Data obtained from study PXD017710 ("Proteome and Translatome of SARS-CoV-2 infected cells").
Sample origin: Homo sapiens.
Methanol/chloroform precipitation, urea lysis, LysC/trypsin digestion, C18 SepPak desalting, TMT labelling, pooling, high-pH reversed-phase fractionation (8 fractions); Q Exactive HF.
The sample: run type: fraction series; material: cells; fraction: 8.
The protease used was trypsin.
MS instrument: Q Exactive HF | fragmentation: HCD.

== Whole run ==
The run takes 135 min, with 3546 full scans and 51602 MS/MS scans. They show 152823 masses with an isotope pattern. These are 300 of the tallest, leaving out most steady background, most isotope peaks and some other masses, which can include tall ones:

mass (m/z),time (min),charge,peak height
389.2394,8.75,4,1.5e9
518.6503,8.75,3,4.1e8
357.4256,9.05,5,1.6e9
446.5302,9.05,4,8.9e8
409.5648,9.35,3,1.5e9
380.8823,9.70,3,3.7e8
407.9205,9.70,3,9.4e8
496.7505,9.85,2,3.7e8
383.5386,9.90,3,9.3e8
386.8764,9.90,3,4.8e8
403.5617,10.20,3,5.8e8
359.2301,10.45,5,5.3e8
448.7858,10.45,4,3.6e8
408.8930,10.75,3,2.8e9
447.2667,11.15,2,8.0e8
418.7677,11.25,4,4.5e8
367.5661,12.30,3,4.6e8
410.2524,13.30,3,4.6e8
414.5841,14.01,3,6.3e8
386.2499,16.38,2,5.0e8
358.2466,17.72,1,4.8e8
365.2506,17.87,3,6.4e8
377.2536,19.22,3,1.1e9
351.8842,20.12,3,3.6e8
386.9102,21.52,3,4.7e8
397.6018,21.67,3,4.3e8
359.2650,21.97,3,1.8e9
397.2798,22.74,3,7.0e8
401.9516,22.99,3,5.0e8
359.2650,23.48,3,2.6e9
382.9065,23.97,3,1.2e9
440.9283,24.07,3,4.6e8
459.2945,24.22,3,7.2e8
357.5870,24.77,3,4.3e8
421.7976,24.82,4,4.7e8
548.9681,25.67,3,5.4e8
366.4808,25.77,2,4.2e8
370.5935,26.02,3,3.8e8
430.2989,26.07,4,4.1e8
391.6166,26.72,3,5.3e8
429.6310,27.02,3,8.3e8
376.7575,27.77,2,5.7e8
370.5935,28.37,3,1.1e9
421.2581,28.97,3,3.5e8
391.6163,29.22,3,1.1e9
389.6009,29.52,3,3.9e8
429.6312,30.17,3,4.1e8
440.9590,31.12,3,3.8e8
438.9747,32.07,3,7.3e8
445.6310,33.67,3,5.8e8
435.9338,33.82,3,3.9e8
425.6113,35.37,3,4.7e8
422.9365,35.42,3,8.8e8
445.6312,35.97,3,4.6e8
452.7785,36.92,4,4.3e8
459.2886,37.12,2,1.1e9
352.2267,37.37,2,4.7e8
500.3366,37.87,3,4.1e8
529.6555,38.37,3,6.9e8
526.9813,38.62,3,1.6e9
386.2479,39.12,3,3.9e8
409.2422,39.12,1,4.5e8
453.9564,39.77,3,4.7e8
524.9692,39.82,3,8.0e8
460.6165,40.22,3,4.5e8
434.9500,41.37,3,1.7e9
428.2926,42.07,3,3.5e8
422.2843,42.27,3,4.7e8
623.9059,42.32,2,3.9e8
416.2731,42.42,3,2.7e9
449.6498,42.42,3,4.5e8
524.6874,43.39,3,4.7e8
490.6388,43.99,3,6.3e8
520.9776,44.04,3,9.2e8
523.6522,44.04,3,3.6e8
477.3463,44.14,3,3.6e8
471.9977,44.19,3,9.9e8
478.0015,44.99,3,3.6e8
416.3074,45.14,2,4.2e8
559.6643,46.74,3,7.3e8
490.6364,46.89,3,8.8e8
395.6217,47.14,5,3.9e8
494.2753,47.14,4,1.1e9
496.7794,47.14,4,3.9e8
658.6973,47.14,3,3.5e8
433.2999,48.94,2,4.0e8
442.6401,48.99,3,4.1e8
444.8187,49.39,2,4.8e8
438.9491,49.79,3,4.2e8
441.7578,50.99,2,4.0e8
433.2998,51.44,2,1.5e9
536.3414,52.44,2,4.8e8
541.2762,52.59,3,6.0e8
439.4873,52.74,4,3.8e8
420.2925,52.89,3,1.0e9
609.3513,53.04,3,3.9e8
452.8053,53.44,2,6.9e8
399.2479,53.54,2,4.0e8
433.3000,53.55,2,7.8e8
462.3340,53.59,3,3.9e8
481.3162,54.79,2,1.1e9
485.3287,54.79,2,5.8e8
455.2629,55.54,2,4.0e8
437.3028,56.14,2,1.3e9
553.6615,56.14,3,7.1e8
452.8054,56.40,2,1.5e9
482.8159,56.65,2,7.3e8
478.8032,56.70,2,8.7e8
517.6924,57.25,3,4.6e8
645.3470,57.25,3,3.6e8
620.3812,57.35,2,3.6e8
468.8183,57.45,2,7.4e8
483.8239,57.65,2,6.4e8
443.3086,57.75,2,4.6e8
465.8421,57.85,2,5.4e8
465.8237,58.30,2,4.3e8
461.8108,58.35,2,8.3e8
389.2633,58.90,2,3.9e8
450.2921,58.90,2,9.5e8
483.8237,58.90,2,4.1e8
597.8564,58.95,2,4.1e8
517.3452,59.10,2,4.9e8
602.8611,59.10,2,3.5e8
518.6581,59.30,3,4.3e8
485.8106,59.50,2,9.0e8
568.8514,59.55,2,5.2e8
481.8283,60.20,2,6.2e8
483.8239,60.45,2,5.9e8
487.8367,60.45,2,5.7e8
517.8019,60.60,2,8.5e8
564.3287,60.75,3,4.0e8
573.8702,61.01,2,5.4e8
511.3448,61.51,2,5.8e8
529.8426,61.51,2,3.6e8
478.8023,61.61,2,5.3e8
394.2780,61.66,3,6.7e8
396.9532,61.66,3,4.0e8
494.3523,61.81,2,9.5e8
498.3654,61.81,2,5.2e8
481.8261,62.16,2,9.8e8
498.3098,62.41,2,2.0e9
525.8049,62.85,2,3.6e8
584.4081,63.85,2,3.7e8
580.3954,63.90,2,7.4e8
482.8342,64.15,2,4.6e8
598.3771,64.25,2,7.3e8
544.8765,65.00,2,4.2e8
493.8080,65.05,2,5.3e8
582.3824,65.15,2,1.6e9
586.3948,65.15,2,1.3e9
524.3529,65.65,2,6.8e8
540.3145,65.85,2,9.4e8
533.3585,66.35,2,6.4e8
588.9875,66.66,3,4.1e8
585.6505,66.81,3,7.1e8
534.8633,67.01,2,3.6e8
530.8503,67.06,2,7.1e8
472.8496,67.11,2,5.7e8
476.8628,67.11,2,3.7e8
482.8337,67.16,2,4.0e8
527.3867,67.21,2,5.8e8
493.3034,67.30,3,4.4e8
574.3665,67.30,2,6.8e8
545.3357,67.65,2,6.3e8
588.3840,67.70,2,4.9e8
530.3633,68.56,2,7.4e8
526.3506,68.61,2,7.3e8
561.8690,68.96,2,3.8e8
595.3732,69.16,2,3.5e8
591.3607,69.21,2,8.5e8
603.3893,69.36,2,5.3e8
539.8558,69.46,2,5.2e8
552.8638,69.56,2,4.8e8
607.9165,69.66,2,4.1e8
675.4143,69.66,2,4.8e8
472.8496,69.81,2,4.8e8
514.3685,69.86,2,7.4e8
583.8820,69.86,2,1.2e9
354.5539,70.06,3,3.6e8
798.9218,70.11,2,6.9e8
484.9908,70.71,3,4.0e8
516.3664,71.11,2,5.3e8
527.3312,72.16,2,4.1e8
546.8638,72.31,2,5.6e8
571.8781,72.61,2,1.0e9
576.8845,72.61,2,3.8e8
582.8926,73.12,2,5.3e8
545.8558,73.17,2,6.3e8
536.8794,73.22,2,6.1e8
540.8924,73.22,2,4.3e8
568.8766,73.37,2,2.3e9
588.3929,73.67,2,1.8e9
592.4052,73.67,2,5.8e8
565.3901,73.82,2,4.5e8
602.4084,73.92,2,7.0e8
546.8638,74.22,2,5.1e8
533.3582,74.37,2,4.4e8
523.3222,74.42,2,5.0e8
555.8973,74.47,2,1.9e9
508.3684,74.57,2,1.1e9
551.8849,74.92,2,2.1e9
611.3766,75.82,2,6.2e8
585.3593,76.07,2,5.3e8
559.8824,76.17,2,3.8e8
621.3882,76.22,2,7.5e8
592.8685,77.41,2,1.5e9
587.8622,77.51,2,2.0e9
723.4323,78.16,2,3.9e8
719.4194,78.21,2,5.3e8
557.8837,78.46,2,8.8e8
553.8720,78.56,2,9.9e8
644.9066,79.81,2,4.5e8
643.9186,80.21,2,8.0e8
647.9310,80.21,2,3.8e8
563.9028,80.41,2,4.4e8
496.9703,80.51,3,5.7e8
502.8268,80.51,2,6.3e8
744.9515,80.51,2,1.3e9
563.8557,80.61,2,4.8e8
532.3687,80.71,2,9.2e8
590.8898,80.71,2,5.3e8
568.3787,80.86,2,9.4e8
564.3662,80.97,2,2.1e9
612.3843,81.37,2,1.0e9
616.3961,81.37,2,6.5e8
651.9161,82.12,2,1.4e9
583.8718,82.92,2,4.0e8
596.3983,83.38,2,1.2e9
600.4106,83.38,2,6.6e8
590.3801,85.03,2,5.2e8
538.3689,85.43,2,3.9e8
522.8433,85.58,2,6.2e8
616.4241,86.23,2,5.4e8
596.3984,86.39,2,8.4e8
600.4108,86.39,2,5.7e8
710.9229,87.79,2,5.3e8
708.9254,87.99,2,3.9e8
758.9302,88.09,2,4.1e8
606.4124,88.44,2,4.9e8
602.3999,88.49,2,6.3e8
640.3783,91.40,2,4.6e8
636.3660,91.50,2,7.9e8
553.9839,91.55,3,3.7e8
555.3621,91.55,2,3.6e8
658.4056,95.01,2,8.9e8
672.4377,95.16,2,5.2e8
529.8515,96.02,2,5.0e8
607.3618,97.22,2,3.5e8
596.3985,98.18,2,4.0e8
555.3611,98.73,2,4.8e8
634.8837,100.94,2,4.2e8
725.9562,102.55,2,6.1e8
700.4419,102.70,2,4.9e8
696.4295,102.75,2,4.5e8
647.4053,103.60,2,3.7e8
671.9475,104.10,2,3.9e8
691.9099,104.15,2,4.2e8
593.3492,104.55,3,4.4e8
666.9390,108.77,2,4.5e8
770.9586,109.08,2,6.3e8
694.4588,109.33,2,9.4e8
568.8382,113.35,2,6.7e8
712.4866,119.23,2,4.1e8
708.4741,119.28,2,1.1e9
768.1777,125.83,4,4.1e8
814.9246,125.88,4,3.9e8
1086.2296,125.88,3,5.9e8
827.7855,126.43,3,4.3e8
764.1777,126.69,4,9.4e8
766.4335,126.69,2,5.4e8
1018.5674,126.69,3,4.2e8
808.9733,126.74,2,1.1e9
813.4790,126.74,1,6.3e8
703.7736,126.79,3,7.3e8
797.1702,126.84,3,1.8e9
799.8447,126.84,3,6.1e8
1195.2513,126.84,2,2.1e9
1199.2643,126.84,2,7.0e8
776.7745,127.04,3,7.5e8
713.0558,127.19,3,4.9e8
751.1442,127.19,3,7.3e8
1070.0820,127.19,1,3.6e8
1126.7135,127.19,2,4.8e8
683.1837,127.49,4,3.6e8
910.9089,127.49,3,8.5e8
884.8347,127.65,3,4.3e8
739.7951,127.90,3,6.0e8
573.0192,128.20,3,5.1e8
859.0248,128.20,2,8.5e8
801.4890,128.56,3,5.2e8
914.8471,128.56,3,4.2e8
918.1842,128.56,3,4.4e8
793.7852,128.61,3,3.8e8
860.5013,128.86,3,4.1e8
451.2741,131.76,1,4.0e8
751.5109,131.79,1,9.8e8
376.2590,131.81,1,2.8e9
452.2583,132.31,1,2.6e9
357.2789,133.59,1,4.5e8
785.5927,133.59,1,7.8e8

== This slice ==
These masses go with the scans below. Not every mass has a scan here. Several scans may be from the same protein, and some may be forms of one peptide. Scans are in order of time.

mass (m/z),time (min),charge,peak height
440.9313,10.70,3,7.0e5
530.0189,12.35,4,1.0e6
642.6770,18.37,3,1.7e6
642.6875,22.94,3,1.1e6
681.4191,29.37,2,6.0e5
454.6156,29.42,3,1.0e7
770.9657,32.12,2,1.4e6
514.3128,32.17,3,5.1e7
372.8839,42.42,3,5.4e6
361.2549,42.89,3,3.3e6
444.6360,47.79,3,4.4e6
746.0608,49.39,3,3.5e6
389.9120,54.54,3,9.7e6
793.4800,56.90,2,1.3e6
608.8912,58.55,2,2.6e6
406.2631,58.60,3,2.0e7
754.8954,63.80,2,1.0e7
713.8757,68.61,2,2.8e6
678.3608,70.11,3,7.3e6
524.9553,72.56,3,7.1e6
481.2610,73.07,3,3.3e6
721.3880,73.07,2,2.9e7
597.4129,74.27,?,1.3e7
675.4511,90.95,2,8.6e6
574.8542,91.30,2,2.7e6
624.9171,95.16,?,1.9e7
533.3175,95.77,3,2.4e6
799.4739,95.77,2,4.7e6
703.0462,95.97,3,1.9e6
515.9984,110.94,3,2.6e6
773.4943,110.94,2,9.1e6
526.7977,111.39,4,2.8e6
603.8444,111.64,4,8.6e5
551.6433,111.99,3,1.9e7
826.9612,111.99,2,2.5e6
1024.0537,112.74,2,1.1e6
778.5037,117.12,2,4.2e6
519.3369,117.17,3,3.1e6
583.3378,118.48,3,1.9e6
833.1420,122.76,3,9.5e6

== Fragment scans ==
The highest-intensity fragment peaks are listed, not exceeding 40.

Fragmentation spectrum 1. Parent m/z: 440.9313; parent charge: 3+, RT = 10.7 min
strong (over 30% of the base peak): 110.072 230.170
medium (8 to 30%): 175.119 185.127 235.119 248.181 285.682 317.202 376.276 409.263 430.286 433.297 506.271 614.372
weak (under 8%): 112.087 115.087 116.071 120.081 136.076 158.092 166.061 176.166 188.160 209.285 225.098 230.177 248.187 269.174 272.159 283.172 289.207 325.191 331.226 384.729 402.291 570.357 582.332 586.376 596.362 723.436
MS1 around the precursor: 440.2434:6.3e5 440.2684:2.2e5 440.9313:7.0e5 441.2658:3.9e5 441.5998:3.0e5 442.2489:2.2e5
Ions assigned: [(110.072, "imm H"), (225.098, "internal SH"), (230.170, "intact tag"), (285.682, "y3 2+"), (289.207, "a1"), (317.202, "b1"), (376.276, "y1"), (402.291, "a2"), (430.286, "b2"), (433.297, "y2"), (570.357, "y3"), (586.376, "a4"), (596.362, "b4-H2O"), (614.372, "b4")]
Best hit: (tmt)-SLPSHHGK(tmt) (very strong)

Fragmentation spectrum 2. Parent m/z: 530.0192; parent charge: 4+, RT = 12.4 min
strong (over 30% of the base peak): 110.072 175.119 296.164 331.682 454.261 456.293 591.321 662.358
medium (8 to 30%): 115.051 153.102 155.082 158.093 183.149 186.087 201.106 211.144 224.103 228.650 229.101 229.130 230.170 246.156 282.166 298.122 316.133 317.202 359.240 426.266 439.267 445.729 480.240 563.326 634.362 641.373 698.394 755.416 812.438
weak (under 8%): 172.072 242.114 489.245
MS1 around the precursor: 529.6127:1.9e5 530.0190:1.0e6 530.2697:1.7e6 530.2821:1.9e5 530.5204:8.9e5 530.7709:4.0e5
Ions assigned: [(110.072, "imm H"), (115.051, "internal GG"), (155.082, "internal PG"), (158.093, "y1-NH3"), (172.072, "internal GGG"), (175.119, "y1"), (183.149, "internal PL-CO"), (186.087, "internal GQ"), (201.106, "internal PM-CO"), (211.144, "internal PL"), (224.103, "internal SPG-H2O"), (228.650, "y4 2+"), (229.101, "internal PM"), (229.130, "y2-NH3"), (230.170, "intact tag"), (242.114, "internal SPG"), (246.156, "y2"), (296.164, "b3 2+"), (298.122, "internal PMS-H2O"), (316.133, "internal PMS"), (317.202, "b1"), (331.682, "b4 2+"), (359.240, "y3"), (426.266, "a2"), (439.267, "y4-NH3"), (445.729, "b6 2+"), (454.261, "b2"), (456.293, "y4"), (480.240, "b7-H2O 2+"), (489.245, "b7 2+"), (563.326, "a3"), (591.321, "b3"), (634.362, "a4"), (641.373, "y6"), (662.358, "b4"), (698.394, "y7"), (755.416, "y8"), (812.438, "y9")]
Best hit: (tmt)-SHHAPMSPGSSGGGGQPLAR (very strong)

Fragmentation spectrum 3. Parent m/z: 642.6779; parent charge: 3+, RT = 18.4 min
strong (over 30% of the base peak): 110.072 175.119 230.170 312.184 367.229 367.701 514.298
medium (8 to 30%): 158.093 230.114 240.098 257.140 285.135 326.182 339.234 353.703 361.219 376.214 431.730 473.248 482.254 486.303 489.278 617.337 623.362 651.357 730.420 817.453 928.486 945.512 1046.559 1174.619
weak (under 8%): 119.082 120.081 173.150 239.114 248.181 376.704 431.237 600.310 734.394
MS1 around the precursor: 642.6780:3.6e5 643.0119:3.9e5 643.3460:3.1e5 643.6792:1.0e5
Ions assigned: [(110.072, "imm H"), (120.081, "imm F"), (158.093, "y1-NH3"), (175.119, "y1"), (230.114, "internal TQ"), (230.170, "intact tag"), (239.114, "internal HT"), (257.140, "internal FH-CO"), (285.135, "internal FH"), (326.182, "b3 2+"), (339.234, "a1"), (361.219, "y3"), (367.229, "b1"), (367.701, "b4-H2O 2+"), (376.704, "b4 2+"), (431.730, "b5-H2O 2+"), (482.254, "b6-H2O 2+"), (486.303, "a2"), (489.278, "y4"), (514.298, "b2"), (600.310, "y5-NH3"), (617.337, "y5"), (623.362, "a3"), (651.357, "b3"), (730.420, "y6"), (734.394, "b4-H2O"), (817.453, "y7"), (928.486, "y8-NH3"), (945.512, "y8"), (1046.559, "y9"), (1174.619, "y10")]
Best hit: (tmt)-HFHTQTQSLQQSVR (very strong)

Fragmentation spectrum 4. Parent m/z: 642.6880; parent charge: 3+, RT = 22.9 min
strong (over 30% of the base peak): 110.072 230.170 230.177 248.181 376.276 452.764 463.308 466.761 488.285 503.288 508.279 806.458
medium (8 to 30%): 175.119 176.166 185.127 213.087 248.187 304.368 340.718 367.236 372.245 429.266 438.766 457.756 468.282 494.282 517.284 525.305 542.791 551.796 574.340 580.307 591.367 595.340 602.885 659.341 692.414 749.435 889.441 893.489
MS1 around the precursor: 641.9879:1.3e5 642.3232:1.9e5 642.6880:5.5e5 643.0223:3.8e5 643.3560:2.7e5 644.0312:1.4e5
Ions assigned: no assignments
Best hit: no peptide assigned

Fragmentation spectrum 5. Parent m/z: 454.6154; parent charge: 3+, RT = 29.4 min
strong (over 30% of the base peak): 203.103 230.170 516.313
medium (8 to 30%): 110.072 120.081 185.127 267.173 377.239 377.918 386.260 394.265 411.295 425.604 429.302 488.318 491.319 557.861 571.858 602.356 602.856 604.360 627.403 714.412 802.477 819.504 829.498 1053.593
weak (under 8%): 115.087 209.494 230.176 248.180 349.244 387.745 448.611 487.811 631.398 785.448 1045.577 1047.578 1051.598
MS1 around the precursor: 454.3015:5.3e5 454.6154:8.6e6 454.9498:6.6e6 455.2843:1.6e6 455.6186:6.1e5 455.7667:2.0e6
Ions assigned: [(120.081, "imm F"), (203.103, "y2"), (230.170, "intact tag"), (267.173, "b2 2+"), (349.244, "a1"), (377.239, "b1"), (448.611, "prec-H2O 3+"), (516.313, "b2-NH3"), (571.858, "b6-NH3 2+"), (627.403, "internal PTAK(tmt)"), (631.398, "y4"), (714.412, "b4-NH3"), (785.448, "b5-NH3"), (802.477, "b5"), (829.498, "y6")]
Best hit: (tmt)-FRPTAK(tmt)PS (very strong)

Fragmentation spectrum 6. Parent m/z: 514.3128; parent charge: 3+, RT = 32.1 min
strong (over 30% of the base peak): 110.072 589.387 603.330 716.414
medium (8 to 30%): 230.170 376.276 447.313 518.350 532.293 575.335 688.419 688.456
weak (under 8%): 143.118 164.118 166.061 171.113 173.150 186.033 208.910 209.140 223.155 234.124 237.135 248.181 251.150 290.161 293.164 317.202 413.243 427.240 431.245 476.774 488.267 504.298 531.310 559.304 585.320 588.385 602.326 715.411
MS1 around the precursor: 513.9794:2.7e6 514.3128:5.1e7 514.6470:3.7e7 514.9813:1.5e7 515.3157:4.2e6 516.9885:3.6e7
Ions assigned: [(110.072, "imm H"), (143.118, "internal VA-CO"), (171.113, "internal VA"), (209.140, "internal HV-CO"), (223.155, "internal LH-CO"), (230.170, "intact tag"), (237.135, "internal HV"), (251.150, "internal LH"), (317.202, "b1"), (376.276, "y1"), (427.240, "b7 2+"), (431.245, "b3"), (447.313, "y2"), (476.774, "b8 2+"), (504.298, "a4"), (518.350, "y3"), (532.293, "b4"), (575.335, "a5"), (585.320, "b5-H2O"), (589.387, "y4"), (603.330, "b5"), (688.419, "a6"), (688.456, "y5"), (716.414, "b6")]
Best hit: (tmt)-SGGTALHVAAAK(tmt) (very strong)

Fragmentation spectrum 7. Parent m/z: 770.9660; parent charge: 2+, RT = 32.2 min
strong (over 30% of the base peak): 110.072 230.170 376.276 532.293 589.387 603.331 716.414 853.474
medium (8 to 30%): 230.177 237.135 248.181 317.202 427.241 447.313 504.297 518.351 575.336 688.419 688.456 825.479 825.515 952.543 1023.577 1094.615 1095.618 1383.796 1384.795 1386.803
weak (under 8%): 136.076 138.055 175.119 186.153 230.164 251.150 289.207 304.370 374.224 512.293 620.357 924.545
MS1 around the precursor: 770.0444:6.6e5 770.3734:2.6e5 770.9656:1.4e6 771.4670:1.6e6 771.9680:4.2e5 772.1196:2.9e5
Same neutral mass as scan 6, at another charge and at about the same time. Shared peaks include scan 6's b5, b6, b7 2+, y1, y2, y3, y4 and y5.
Ions assigned: [(110.072, "imm H"), (230.170, "intact tag"), (237.135, "internal HV"), (251.150, "internal LH"), (289.207, "a1"), (317.202, "b1"), (374.224, "b2"), (376.276, "y1"), (427.241, "b7 2+"), (447.313, "y2"), (504.297, "a4"), (512.293, "b9 2+"), (518.351, "y3"), (532.293, "b4"), (575.336, "a5"), (589.387, "y4"), (603.331, "b5"), (688.419, "a6"), (688.456, "y5"), (716.414, "b6"), (825.479, "a7"), (825.515, "y6"), (853.474, "b7"), (924.545, "a8"), (952.543, "b8"), (1023.577, "b9"), (1094.615, "b10"), (1095.618, "b10 iso1")]
Best hit: (tmt)-SGGTALHVAAAK(tmt) (very strong)

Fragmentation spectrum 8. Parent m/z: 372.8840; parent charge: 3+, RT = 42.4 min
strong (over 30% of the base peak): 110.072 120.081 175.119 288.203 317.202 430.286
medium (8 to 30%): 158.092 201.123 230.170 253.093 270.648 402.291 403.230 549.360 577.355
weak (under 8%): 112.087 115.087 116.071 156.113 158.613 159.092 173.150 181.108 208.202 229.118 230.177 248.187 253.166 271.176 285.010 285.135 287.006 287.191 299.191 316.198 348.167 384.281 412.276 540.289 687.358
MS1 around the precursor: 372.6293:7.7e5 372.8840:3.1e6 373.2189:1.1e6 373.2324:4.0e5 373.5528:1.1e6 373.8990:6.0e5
Ions assigned: [(110.072, "imm H"), (112.087, "imm R-NH3"), (120.081, "imm F"), (158.092, "y1-NH3"), (175.119, "y1"), (201.123, "internal DI-CO"), (229.118, "internal DI"), (230.170, "intact tag"), (253.093, "internal HD"), (270.648, "y4 2+"), (271.176, "y2-NH3"), (285.135, "internal FH"), (288.203, "y2"), (317.202, "b1"), (402.291, "a2"), (403.230, "y3"), (412.276, "b2-H2O"), (430.286, "b2"), (540.289, "y4"), (549.360, "a3"), (577.355, "b3"), (687.358, "y5")]
Best hit: (tmt)-SLFHDIR (very strong)

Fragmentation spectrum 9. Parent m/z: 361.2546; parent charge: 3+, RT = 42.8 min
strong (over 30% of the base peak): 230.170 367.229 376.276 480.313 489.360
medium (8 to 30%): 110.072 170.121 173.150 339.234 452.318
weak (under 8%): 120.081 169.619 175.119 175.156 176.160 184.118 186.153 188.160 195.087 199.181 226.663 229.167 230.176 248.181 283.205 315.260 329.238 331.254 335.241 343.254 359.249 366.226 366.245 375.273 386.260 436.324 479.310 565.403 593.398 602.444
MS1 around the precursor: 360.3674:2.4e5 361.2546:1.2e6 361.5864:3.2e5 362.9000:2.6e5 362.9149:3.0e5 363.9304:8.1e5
Ions assigned: no assignments
Best hit: no peptide assigned

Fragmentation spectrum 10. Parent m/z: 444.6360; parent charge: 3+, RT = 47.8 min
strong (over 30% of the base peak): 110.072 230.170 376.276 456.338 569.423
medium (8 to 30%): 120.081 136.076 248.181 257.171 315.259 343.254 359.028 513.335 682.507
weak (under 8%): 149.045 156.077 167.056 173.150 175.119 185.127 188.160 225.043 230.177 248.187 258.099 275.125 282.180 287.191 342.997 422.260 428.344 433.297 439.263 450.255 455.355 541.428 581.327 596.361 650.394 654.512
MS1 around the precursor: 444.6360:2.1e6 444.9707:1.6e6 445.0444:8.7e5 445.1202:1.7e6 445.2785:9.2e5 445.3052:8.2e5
Ions assigned: [(110.072, "imm H"), (230.170, "intact tag"), (257.171, "y2 2+"), (275.125, "internal HH"), (315.259, "a1"), (343.254, "b1"), (376.276, "y1"), (428.344, "a2"), (456.338, "b2"), (513.335, "y2"), (541.428, "a3"), (569.423, "b3"), (650.394, "y3"), (654.512, "a4"), (682.507, "b4")]
Best hit: (tmt)-LILLHHK(tmt) (very strong)

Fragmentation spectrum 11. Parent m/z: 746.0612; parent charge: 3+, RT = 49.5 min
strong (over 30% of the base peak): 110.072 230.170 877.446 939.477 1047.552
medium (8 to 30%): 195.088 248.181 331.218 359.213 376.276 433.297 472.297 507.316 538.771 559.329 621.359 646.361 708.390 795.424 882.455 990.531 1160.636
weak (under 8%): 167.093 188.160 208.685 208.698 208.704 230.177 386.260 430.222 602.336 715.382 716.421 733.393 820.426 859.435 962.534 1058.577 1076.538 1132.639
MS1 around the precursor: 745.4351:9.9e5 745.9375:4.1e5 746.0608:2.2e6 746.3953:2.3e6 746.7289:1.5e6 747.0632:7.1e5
Ions assigned: [(110.072, "imm H"), (167.093, "internal HG-CO"), (195.088, "internal HG"), (230.170, "intact tag"), (331.218, "a1"), (359.213, "b1"), (376.276, "y1"), (472.297, "b2"), (507.316, "y2"), (538.771, "y8 2+"), (559.329, "b3"), (621.359, "y3"), (646.361, "b4"), (708.390, "y4"), (715.382, "b5-H2O"), (733.393, "b5"), (795.424, "y5"), (820.426, "b6"), (859.435, "b7-H2O"), (877.446, "b7"), (882.455, "y6"), (939.477, "y7"), (962.534, "a8"), (990.531, "b8"), (1047.552, "b9"), (1076.538, "y8"), (1132.639, "a10"), (1160.636, "b10")]
Best hit: (tmt)-ELSSSSGLGLHGSSSNMK(tmt) (very strong)

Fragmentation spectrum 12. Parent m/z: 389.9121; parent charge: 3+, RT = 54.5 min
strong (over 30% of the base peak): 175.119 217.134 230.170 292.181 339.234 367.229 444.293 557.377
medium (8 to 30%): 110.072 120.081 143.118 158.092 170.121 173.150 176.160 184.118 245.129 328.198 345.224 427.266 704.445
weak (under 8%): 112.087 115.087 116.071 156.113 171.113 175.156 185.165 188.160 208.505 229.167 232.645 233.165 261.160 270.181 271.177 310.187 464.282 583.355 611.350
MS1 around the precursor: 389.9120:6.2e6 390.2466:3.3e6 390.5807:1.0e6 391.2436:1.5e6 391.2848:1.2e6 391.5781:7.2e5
Ions assigned: [(110.072, "imm H"), (112.087, "imm R-NH3"), (120.081, "imm F"), (143.118, "internal GL-CO"), (158.092, "y1-NH3"), (171.113, "internal GL"), (175.119, "y1"), (184.118, "b1 2+"), (217.134, "internal PF-CO"), (230.170, "intact tag"), (232.645, "b2 2+"), (233.165, "internal FL-CO"), (245.129, "internal PF"), (261.160, "internal FL"), (270.181, "internal LVG"), (271.177, "y2-NH3"), (328.198, "y3-NH3"), (339.234, "a1"), (345.224, "y3"), (367.229, "b1"), (427.266, "y4-NH3"), (444.293, "y4"), (464.282, "b2"), (557.377, "y5"), (583.355, "a3"), (611.350, "b3"), (704.445, "y6")]
Best hit: (tmt)-HPFLVGLR (very strong)

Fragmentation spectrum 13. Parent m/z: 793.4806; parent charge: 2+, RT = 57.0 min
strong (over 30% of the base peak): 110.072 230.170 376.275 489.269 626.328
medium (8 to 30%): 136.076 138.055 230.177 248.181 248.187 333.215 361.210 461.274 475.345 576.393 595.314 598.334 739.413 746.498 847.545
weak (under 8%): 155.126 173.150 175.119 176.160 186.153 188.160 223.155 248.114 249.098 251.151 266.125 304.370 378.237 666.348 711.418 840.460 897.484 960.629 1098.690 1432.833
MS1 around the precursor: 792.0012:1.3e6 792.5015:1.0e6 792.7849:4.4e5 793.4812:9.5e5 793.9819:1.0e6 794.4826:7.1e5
Ions assigned: [(110.072, "imm H"), (223.155, "internal HI-CO"), (230.170, "intact tag"), (251.151, "internal HI"), (266.125, "internal QH"), (333.215, "a1"), (361.210, "b1"), (376.275, "y1"), (461.274, "a2"), (475.345, "y2"), (489.269, "b2"), (576.393, "y3"), (598.334, "a3"), (626.328, "b3"), (711.418, "a4"), (739.413, "b4"), (746.498, "y5"), (840.460, "b5"), (847.545, "y6"), (897.484, "b6"), (960.629, "y7")]
Best hit: (tmt)-MQHITGLTVK(tmt) (very strong)

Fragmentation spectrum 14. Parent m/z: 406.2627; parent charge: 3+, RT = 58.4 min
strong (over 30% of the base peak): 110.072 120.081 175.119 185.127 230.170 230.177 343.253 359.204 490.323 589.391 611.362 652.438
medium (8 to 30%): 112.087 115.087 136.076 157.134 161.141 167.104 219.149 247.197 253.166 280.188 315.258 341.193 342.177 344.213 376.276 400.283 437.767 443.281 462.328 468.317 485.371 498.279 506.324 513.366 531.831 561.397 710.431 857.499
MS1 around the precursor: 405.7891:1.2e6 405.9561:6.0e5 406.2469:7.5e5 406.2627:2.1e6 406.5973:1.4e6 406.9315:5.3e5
Ions assigned: [(112.087, "imm R-NH3"), (120.081, "imm F"), (175.119, "y1"), (230.170, "intact tag"), (315.258, "a1"), (341.193, "y3-H2O"), (342.177, "y3-NH3"), (343.253, "b1"), (359.204, "y3"), (437.767, "y7 2+"), (462.328, "a2"), (490.323, "b2"), (498.279, "y4-NH3"), (561.397, "a3"), (589.391, "b3"), (611.362, "y5-NH3"), (710.431, "y6-NH3"), (857.499, "y7-NH3")]
Best hit: (tmt)-LFVIRPSR (very strong)

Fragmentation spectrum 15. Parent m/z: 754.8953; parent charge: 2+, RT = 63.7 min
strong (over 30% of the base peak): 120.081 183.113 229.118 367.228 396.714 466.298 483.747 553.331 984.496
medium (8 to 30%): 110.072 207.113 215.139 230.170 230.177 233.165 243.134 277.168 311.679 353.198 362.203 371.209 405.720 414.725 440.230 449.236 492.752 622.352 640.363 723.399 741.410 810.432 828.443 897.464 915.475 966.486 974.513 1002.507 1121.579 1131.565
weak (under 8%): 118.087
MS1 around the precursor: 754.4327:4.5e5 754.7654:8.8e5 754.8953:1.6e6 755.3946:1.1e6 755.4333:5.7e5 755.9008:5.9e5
Ions assigned: [(110.072, "imm H"), (118.087, "y1"), (120.081, "imm F"), (215.139, "internal LE-CO"), (229.118, "y2-H2O"), (230.170, "intact tag"), (243.134, "internal LE"), (367.228, "b1"), (405.720, "b6-H2O 2+"), (414.725, "b6 2+"), (449.236, "b7-H2O 2+"), (466.298, "b2"), (492.752, "b8-H2O 2+"), (553.331, "b3"), (622.352, "b4-H2O"), (640.363, "b4"), (723.399, "b5-H2O"), (741.410, "b5"), (810.432, "b6-H2O"), (828.443, "b6"), (897.464, "b7-H2O"), (915.475, "b7"), (974.513, "a8"), (984.496, "b8-H2O"), (1002.507, "b8"), (1131.565, "b9-H2O")]
Best hit: (tmt)-HVSSTSSSFLEV (very strong)

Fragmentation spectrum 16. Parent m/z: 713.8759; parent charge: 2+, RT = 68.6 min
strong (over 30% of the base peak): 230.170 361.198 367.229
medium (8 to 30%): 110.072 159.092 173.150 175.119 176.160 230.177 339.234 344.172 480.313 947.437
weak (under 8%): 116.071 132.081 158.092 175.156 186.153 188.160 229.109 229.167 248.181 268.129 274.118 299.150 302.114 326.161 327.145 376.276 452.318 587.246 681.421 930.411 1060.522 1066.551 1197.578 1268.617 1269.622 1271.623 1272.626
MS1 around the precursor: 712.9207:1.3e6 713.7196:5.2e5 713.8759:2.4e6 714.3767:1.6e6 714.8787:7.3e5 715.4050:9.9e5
Ions assigned: [(110.072, "imm H"), (158.092, "y1-NH3"), (159.092, "imm W"), (175.119, "y1"), (230.170, "intact tag"), (274.118, "internal SW"), (302.114, "internal WD"), (339.234, "a1"), (344.172, "y2-NH3"), (361.198, "y2"), (367.229, "b1"), (452.318, "a2"), (480.313, "b2"), (587.246, "internal PTSWD"), (930.411, "y7-NH3"), (947.437, "y7"), (1060.522, "y8"), (1066.551, "b7")]
Best hit: (tmt)-HLPTSWDWR (very strong)

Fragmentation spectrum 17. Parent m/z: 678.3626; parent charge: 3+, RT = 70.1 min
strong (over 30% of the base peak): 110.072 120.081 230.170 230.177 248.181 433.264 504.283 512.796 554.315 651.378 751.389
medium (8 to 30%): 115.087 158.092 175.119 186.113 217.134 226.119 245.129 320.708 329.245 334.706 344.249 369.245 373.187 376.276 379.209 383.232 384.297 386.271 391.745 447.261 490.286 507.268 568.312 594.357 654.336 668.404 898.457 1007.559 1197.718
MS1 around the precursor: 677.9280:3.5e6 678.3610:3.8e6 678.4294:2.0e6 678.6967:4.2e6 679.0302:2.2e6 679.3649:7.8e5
Ions assigned: [(120.081, "imm F"), (158.092, "y1-NH3"), (175.119, "y1"), (217.134, "internal FP-CO"), (226.119, "internal PQ"), (230.170, "intact tag"), (245.129, "internal FP"), (334.706, "b5 2+"), (373.187, "internal QFP"), (379.209, "y3"), (383.232, "b6 2+"), (386.271, "b1"), (447.261, "b7 2+"), (504.283, "b8 2+"), (507.268, "y4"), (568.312, "b9 2+"), (594.357, "b4-NH3"), (651.378, "b5-NH3"), (654.336, "y5"), (668.404, "b5"), (751.389, "y6"), (898.457, "y7"), (1007.559, "b8")]
Best hit: (tmt)-RPAGGPQNQFPFQFGR (very strong)

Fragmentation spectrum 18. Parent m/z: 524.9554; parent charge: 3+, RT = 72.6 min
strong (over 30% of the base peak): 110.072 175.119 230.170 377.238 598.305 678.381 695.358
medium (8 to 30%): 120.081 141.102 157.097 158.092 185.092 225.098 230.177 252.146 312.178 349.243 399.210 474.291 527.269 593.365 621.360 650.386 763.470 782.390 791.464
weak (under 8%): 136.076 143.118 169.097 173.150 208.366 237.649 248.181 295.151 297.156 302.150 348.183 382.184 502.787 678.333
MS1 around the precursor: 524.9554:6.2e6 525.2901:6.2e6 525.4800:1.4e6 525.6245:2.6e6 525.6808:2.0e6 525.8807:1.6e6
Ions assigned: [(110.072, "imm H"), (120.081, "imm F"), (141.102, "internal PA-CO"), (157.097, "internal SP-CO"), (158.092, "y1-NH3"), (169.097, "internal PA"), (175.119, "y1"), (185.092, "internal SP"), (225.098, "internal SH"), (230.170, "intact tag"), (295.151, "y2-NH3"), (297.156, "internal PAQ"), (302.150, "internal PFG"), (312.178, "y2"), (348.183, "y6 2+"), (349.243, "a1"), (377.238, "b1"), (382.184, "y3-NH3"), (399.210, "y3"), (474.291, "b2"), (527.269, "y4"), (593.365, "a3"), (598.305, "y5"), (621.360, "b3"), (650.386, "a4"), (678.333, "y6-NH3"), (678.381, "b4"), (695.358, "y6"), (763.470, "a5"), (782.390, "y7"), (791.464, "b5")]
Best hit: (tmt)-FPFGISPAQSHR (very strong)

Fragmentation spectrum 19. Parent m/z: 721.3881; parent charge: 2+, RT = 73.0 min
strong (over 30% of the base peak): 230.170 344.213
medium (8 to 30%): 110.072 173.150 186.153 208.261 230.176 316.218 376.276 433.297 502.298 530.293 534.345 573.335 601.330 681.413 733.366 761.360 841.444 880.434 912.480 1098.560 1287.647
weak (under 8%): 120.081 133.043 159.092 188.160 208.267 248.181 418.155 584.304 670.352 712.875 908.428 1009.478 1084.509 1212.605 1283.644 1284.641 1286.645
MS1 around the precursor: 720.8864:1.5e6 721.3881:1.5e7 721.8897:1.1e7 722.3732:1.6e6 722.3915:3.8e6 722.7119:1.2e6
Ions assigned: [(120.081, "imm F"), (133.043, "imm C(cam)"), (159.092, "imm W"), (230.170, "intact tag"), (316.218, "a1"), (344.213, "b1"), (376.276, "y1"), (418.155, "internal WAC(cam)"), (433.297, "y2"), (502.298, "a2"), (530.293, "b2"), (534.345, "y3"), (573.335, "a3"), (584.304, "b3-NH3"), (601.330, "b3"), (681.413, "y4"), (712.875, "prec-NH3 2+"), (733.366, "a4"), (761.360, "b4"), (841.444, "y5"), (880.434, "a5"), (908.428, "b5"), (912.480, "y6"), (1009.478, "b6"), (1098.560, "y7")]
Best hit: (tmt)-NWAC(cam)FTGK(tmt) (very strong)

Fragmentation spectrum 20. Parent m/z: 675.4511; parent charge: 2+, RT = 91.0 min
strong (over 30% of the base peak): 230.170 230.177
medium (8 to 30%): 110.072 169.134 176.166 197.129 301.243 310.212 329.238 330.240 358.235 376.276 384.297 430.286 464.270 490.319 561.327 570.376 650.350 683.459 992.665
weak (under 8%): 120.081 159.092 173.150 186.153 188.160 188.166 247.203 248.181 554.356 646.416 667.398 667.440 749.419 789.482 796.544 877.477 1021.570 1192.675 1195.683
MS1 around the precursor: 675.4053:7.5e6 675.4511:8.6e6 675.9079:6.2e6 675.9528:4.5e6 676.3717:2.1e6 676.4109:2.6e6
Ions assigned: [(230.170, "intact tag"), (330.240, "a2"), (358.235, "b2"), (376.276, "y1"), (570.376, "b4"), (667.440, "y4"), (683.459, "b5"), (992.665, "y7")]
Best hit: (tmt)-AGLVLPPPK(tmt) (weak)

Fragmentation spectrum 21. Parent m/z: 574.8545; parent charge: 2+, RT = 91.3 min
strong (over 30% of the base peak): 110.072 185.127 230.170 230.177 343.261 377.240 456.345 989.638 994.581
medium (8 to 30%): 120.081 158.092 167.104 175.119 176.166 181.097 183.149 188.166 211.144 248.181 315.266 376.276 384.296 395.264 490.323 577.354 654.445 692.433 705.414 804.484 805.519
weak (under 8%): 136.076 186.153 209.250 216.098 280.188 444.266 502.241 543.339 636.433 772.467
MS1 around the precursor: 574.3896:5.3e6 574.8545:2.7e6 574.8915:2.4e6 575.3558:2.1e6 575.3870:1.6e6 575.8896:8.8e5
Ions assigned: [(120.081, "imm F"), (158.092, "y1-NH3"), (175.119, "y1"), (230.170, "intact tag"), (377.240, "b1"), (490.323, "b2"), (577.354, "b3"), (705.414, "b4"), (772.467, "y7"), (804.484, "b5")]
Best hit: (tmt)-FLSQVLGR (very strong)

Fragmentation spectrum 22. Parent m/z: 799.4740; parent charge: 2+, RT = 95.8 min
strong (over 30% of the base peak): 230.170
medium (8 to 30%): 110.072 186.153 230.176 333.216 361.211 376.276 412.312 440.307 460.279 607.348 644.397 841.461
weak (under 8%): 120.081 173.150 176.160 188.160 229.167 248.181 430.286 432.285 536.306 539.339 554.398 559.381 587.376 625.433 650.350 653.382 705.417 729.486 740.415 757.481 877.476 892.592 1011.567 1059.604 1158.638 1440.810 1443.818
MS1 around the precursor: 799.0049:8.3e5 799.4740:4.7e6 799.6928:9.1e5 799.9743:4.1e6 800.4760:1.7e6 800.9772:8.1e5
Ions assigned: [(120.081, "imm F"), (230.170, "intact tag"), (376.276, "y1"), (412.312, "a2"), (440.307, "b2"), (539.339, "y2"), (559.381, "a3"), (587.376, "b3"), (644.397, "b4"), (653.382, "y3"), (729.486, "a5"), (740.415, "y4"), (757.481, "b5"), (841.461, "y5"), (1011.567, "y7"), (1059.604, "b8"), (1158.638, "y8")]
Best hit: (tmt)-PIFGLTSNYK(tmt) (very strong)

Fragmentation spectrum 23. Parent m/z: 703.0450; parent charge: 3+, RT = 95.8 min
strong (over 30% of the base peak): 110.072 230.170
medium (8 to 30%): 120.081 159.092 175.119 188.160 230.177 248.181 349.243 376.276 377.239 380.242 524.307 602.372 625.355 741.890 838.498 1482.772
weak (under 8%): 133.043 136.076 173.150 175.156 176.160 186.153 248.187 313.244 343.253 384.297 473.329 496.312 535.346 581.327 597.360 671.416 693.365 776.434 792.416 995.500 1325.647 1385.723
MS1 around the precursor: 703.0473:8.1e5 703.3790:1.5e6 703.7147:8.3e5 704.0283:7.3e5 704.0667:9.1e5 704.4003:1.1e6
Ions assigned: [(120.081, "imm F"), (133.043, "imm C(cam)"), (159.092, "imm W"), (230.170, "intact tag"), (349.243, "a1"), (376.276, "y1"), (377.239, "b1"), (496.312, "a2"), (524.307, "b2"), (597.360, "a3"), (602.372, "y3"), (625.355, "b3"), (693.365, "y9 2+"), (741.890, "y10 2+"), (792.416, "y11 2+"), (838.498, "y5-NH3"), (1385.723, "y9"), (1482.772, "y10")]
Best hit: (tmt)-FFTPPSC(cam)WPRPEK(tmt) (very strong)

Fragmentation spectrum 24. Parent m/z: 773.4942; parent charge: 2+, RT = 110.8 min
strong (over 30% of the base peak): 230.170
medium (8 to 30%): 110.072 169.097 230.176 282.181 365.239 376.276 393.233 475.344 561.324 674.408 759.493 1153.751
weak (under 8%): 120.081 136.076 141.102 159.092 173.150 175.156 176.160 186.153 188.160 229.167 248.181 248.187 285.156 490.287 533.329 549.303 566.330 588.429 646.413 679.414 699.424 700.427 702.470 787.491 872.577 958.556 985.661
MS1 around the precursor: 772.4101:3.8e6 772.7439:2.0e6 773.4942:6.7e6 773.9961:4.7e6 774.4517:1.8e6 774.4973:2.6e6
Ions assigned: [(136.076, "imm Y"), (141.102, "internal PA-CO"), (169.097, "internal PA"), (230.170, "intact tag"), (282.181, "internal PAL"), (285.156, "internal IGN"), (365.239, "a1"), (376.276, "y1"), (393.233, "b1"), (475.344, "y2"), (490.287, "b2"), (533.329, "a3"), (561.324, "b3"), (566.330, "internal PALIGN"), (588.429, "y3"), (646.413, "a4"), (674.408, "b4"), (702.470, "y4"), (759.493, "y5"), (787.491, "b5"), (872.577, "y6"), (958.556, "b7"), (985.661, "y7"), (1153.751, "y9")]
Best hit: (tmt)-YPALIGNLVK(tmt) (very strong)

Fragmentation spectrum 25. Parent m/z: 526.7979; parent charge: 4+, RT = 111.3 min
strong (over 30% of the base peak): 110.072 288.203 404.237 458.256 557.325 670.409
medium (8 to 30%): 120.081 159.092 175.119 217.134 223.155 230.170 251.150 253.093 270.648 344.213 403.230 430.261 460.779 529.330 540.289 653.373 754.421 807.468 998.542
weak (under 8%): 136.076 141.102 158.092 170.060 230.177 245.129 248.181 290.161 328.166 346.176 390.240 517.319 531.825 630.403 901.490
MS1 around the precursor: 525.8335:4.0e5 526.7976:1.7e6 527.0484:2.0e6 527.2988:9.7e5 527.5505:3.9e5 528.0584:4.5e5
Ions assigned: [(110.072, "imm H"), (120.081, "imm F"), (158.092, "y1-NH3"), (159.092, "imm W"), (175.119, "y1"), (217.134, "internal PF-CO"), (223.155, "internal LH-CO"), (230.170, "intact tag"), (245.129, "internal PF"), (251.150, "internal LH"), (253.093, "internal HD"), (270.648, "y4 2+"), (288.203, "y2"), (328.166, "internal PFT-H2O"), (344.213, "b1"), (346.176, "internal PFT"), (403.230, "y3"), (404.237, "b5 2+"), (430.261, "a2"), (458.256, "b2"), (460.779, "b6 2+"), (529.330, "a3"), (540.289, "y4"), (557.325, "b3"), (653.373, "y5"), (670.409, "b4"), (754.421, "y6"), (807.468, "b5"), (901.490, "y7"), (998.542, "y8")]
Best hit: (tmt)-NNVLHLWPFTIHDLR (very strong)

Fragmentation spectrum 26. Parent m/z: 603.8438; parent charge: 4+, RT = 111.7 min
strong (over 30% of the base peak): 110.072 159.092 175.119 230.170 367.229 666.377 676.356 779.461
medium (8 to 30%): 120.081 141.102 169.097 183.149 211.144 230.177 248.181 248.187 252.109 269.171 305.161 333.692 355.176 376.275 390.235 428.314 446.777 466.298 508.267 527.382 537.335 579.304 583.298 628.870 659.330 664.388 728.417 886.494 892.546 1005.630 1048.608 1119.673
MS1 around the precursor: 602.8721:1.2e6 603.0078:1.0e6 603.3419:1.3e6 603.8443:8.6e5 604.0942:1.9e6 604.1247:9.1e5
Ions assigned: [(110.072, "imm H"), (120.081, "imm F"), (141.102, "internal AP-CO"), (159.092, "imm W"), (169.097, "internal AP"), (175.119, "y1"), (183.149, "internal PI-CO"), (211.144, "internal PI"), (230.170, "intact tag"), (252.109, "internal NH"), (269.171, "b3 2+"), (305.161, "y2-NH3"), (333.692, "b4 2+"), (355.176, "internal PAW"), (367.229, "b1"), (390.235, "b5 2+"), (446.777, "b6 2+"), (466.298, "b2"), (508.267, "y3"), (537.335, "b3"), (579.304, "y4"), (628.870, "b9 2+"), (659.330, "y5-NH3"), (664.388, "b10 2+"), (666.377, "b4"), (676.356, "y5"), (728.417, "b11 2+"), (779.461, "b5"), (886.494, "y7"), (892.546, "b6"), (1005.630, "b7"), (1119.673, "b8")]
Best hit: (tmt)-HVAELLINHAQAPIPAWFR (very strong)

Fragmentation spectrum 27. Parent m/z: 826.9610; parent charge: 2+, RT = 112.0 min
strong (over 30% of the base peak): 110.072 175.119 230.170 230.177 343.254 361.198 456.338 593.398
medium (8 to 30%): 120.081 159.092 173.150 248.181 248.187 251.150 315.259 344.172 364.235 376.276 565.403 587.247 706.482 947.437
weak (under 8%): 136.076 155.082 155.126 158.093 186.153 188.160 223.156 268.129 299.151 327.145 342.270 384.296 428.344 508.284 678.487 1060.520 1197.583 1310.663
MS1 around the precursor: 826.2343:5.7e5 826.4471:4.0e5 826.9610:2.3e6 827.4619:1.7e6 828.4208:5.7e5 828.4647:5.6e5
Compared with scan 16, this peptide measures about 226.17 Da heavier. Recurring here: scan 16's y1, y2, y7 and y8. Moved by the same mass: scan 16's b1 to 593.398 (b3 here), b2 to 706.482 (b4 here).
Ions assigned: [(110.072, "imm H"), (158.093, "y1-NH3"), (159.092, "imm W"), (175.119, "y1"), (223.156, "internal LH-CO"), (230.170, "intact tag"), (251.150, "internal LH"), (315.259, "a1"), (343.254, "b1"), (344.172, "y2-NH3"), (361.198, "y2"), (364.235, "internal LHL"), (428.344, "a2"), (456.338, "b2"), (565.403, "a3"), (587.247, "internal PTSWD"), (593.398, "b3"), (678.487, "a4"), (706.482, "b4"), (947.437, "y7"), (1060.520, "y8"), (1197.583, "y9"), (1310.663, "y10")]
Best hit: (tmt)-ILHLPTSWDWR (very strong)

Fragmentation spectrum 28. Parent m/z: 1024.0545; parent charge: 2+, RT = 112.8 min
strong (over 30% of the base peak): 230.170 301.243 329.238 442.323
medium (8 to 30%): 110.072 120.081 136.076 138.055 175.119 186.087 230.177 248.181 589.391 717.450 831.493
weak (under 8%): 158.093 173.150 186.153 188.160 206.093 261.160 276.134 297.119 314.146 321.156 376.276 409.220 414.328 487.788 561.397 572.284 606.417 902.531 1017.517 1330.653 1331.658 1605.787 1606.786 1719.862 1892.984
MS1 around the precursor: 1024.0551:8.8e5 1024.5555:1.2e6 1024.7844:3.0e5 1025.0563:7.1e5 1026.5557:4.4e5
Ions assigned: [(120.081, "imm F"), (136.076, "imm Y"), (158.093, "y1-NH3"), (175.119, "y1"), (186.087, "internal NA"), (230.170, "intact tag"), (261.160, "internal LF"), (276.134, "internal FQ"), (301.243, "a1"), (314.146, "internal QNA"), (321.156, "y2-NH3"), (329.238, "b1"), (409.220, "y3"), (414.328, "a2"), (442.323, "b2"), (561.397, "a3"), (572.284, "y4"), (589.391, "b3"), (717.450, "b4"), (831.493, "b5"), (902.531, "b6"), (1017.517, "y8"), (1330.653, "y11"), (1331.658, "y11 iso1"), (1605.787, "y13"), (1606.786, "y13 iso1")]
Best hit: (tmt)-VLFQNAQGQFLYAYR (very strong)

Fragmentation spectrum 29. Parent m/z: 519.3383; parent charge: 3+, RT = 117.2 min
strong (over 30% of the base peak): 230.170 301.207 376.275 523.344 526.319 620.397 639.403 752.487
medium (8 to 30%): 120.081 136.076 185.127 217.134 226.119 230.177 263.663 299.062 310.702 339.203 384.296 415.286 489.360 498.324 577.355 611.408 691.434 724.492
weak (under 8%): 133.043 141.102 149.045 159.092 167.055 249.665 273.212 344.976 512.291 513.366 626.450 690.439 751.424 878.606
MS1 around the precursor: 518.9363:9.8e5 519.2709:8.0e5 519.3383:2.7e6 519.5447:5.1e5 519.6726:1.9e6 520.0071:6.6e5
Ions assigned: [(120.081, "imm F"), (185.127, "internal IA"), (226.119, "internal PQ"), (230.170, "intact tag"), (273.212, "a1"), (301.207, "b1"), (310.702, "y3 2+"), (339.203, "internal PQL"), (376.275, "y1"), (498.324, "a3"), (523.344, "y2"), (526.319, "b3"), (611.408, "a4"), (620.397, "y3"), (639.403, "b4"), (691.434, "y4"), (724.492, "a5"), (752.487, "b5")]
Best hit: (tmt)-APQLLIAPFK(tmt) (very strong)

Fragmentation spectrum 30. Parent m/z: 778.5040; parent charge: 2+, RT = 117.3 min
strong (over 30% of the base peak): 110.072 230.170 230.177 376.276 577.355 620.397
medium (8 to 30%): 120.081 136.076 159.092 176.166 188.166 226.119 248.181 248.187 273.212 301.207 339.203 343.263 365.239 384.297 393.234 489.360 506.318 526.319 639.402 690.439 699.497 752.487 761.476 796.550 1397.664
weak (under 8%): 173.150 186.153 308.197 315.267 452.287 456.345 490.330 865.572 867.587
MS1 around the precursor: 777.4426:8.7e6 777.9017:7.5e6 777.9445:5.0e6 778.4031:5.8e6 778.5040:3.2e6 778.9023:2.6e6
The same neutral mass as scan 29, at another charge and at about the same time. The peaks in common include that scan's b1, b3, b4, b5, y1 and y3.
Ions assigned: [(120.081, "imm F"), (230.170, "intact tag"), (273.212, "a1"), (301.207, "b1"), (339.203, "internal PQL"), (376.276, "y1"), (452.287, "internal PQLL"), (506.318, "y2-NH3"), (526.319, "b3"), (620.397, "y3"), (639.402, "b4"), (752.487, "b5"), (865.572, "b6")]
Best hit: (tmt)-APQLLIAPFK(tmt) (very strong)
Another precursor seems to contribute: (tmt)-YLAIAPPIIK(tmt) (2+, m/z 779.01): y2 489.360, b3 577.355, b4 690.439, y4 699.497, b5 761.476, y5 796.550, y6 867.587

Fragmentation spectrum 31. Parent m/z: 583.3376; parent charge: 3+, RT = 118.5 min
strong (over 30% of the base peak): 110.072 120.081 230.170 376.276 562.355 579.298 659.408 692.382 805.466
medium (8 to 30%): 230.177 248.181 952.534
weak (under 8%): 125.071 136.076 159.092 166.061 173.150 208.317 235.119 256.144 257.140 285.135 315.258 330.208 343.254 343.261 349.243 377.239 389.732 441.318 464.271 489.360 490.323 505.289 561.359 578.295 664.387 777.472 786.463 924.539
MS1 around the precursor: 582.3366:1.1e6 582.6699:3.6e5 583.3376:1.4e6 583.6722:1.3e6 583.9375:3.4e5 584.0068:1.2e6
Ions assigned: [(110.072, "imm H"), (120.081, "imm F"), (159.092, "imm W"), (230.170, "intact tag"), (235.119, "internal HP"), (257.140, "internal FH-CO"), (285.135, "internal FH"), (330.208, "y3 2+"), (349.243, "a1"), (376.276, "y1"), (377.239, "b1"), (464.271, "b2"), (562.355, "y2"), (579.298, "b3"), (659.408, "y3"), (664.387, "a4"), (692.382, "b4"), (777.472, "a5"), (805.466, "b5"), (924.539, "a6"), (952.534, "b6")]
Best hit: (tmt)-FSDIIFHPWK(tmt) (very strong)

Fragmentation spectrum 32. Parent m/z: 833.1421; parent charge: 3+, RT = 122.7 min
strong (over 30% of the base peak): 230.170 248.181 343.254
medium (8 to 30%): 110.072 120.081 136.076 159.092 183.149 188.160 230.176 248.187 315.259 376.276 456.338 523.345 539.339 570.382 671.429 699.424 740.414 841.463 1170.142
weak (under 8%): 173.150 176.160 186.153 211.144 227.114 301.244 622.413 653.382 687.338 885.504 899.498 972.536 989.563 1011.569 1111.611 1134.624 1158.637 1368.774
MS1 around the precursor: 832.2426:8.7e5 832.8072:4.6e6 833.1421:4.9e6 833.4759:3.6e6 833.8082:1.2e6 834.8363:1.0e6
Ions assigned: [(120.081, "imm F"), (136.076, "imm Y"), (159.092, "imm W"), (183.149, "internal PI-CO"), (211.144, "internal PI"), (230.170, "intact tag"), (315.259, "a1"), (343.254, "b1"), (376.276, "y1"), (456.338, "b2"), (539.339, "y2"), (570.382, "b3"), (653.382, "y3"), (671.429, "a4"), (699.424, "b4"), (740.414, "y4"), (841.463, "y5"), (885.504, "b5"), (899.498, "y13 2+"), (972.536, "b6"), (1011.569, "y7"), (1111.611, "b7-NH3"), (1158.637, "y8"), (1368.774, "y10")]
Best hit: (tmt)-LINEWSRPIFGLTSNYK(tmt) picked at isotope +1 (very strong)

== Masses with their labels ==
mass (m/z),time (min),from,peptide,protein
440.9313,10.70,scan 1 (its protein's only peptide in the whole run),(tmt)-SLPSHHGK(tmt),KMT2B (rests on one peptide)
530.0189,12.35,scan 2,(tmt)-SHHAPMSPGSSGGGGQPLAR,ARID1A
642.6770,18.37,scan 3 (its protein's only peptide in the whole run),(tmt)-HFHTQTQSLQQSVR,DUSP11 (rests on one peptide)
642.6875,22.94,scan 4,no label,-
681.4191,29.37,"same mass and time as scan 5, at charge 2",(tmt)-FRPTAK(tmt)PS,DDX56
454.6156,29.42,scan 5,(tmt)-FRPTAK(tmt)PS,DDX56
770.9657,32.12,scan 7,(tmt)-SGGTALHVAAAK(tmt),PPP1R12A
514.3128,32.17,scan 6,(tmt)-SGGTALHVAAAK(tmt),PPP1R12A
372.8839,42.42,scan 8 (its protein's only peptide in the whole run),(tmt)-SLFHDIR,ANXA10 (rests on one peptide)
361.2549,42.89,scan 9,no label,-
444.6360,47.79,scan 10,(tmt)-LILLHHK(tmt),ARID1A
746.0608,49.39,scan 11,(tmt)-ELSSSSGLGLHGSSSNMK(tmt),MICAL3
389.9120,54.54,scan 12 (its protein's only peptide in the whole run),(tmt)-HPFLVGLR,SGK2 (rests on one peptide)
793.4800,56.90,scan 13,(tmt)-MQHITGLTVK(tmt),P4HA2
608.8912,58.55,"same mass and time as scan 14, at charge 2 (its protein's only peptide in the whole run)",(tmt)-LFVIRPSR,NDUFB5 (rests on one peptide)
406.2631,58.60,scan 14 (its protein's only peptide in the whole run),(tmt)-LFVIRPSR,NDUFB5 (rests on one peptide)
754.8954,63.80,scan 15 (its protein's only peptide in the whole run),(tmt)-HVSSTSSSFLEV,ATP2C1 (rests on one peptide)
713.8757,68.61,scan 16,(tmt)-HLPTSWDWR,CTSC
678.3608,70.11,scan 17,(tmt)-RPAGGPQNQFPFQFGR,ARID1A
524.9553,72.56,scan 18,(tmt)-FPFGISPAQSHR,ARID1A
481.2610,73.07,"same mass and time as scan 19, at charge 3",(tmt)-NWAC(cam)FTGK(tmt),CTSC
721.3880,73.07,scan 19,(tmt)-NWAC(cam)FTGK(tmt),CTSC
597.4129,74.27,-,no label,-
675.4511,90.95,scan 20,(tmt)-AGLVLPPPK(tmt) (only a guess),"TCIRG1, if the peptide is right"
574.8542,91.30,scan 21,(tmt)-FLSQVLGR,TCIRG1
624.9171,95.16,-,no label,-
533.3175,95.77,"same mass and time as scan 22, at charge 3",(tmt)-PIFGLTSNYK(tmt),IWS1
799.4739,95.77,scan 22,(tmt)-PIFGLTSNYK(tmt),IWS1
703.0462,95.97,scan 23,(tmt)-FFTPPSC(cam)WPRPEK(tmt),MICAL3
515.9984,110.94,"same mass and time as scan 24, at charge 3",(tmt)-YPALIGNLVK(tmt),MRPL20
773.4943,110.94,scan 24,(tmt)-YPALIGNLVK(tmt),MRPL20
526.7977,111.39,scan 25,(tmt)-NNVLHLWPFTIHDLR,MICAL3 (or a close relative)
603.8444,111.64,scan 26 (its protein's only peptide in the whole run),(tmt)-HVAELLINHAQAPIPAWFR,URB2 (rests on one peptide)
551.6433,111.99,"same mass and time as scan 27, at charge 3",(tmt)-ILHLPTSWDWR,CTSC
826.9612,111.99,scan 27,(tmt)-ILHLPTSWDWR,CTSC
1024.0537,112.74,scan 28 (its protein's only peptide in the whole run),(tmt)-VLFQNAQGQFLYAYR,ANKZF1 (rests on one peptide)
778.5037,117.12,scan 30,(tmt)-APQLLIAPFK(tmt),P4HA2
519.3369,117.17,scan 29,(tmt)-APQLLIAPFK(tmt),P4HA2
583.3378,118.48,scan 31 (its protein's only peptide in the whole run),(tmt)-FSDIIFHPWK(tmt),GRAMD1B (rests on one peptide)
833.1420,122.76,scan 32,(tmt)-LINEWSRPIFGLTSNYK(tmt) picked at isotope +1,IWS1

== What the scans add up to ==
- Scans 2, 10, 17 and 18: 4 peptides of AT-rich interactive domain-containing protein 1A (ARID1A, O14497). These scans cover residues 357-376, 1446-1461, 1939-1950 and 2014-2020 of its 2285 residues.
- Scans 11, 23 and 25: 3 peptides of [F-actin]-monooxygenase MICAL3 (MICAL3, Q7RTP6). These scans cover residues 124-138, 1421-1438 and 1543-1555 of its 2002 residues. 1 of the peptides could also come from a close relative.
- Scans 13, 29 and 30: 2 peptides of Prolyl 4-hydroxylase subunit alpha-2 (P4HA2, O15460). These scans cover residues 319-328 and 402-411 of its 535 residues.
- Scans 16, 19 and 27: 3 peptides of Dipeptidyl peptidase 1 (CTSC, P53634). These scans cover residues 133-140 and 228-238 of its 463 residues.
- Scans 22 and 32: 2 peptides of Protein IWS1 homolog (IWS1, Q96ST2). These scans cover residues 681-697 of its 819 residues.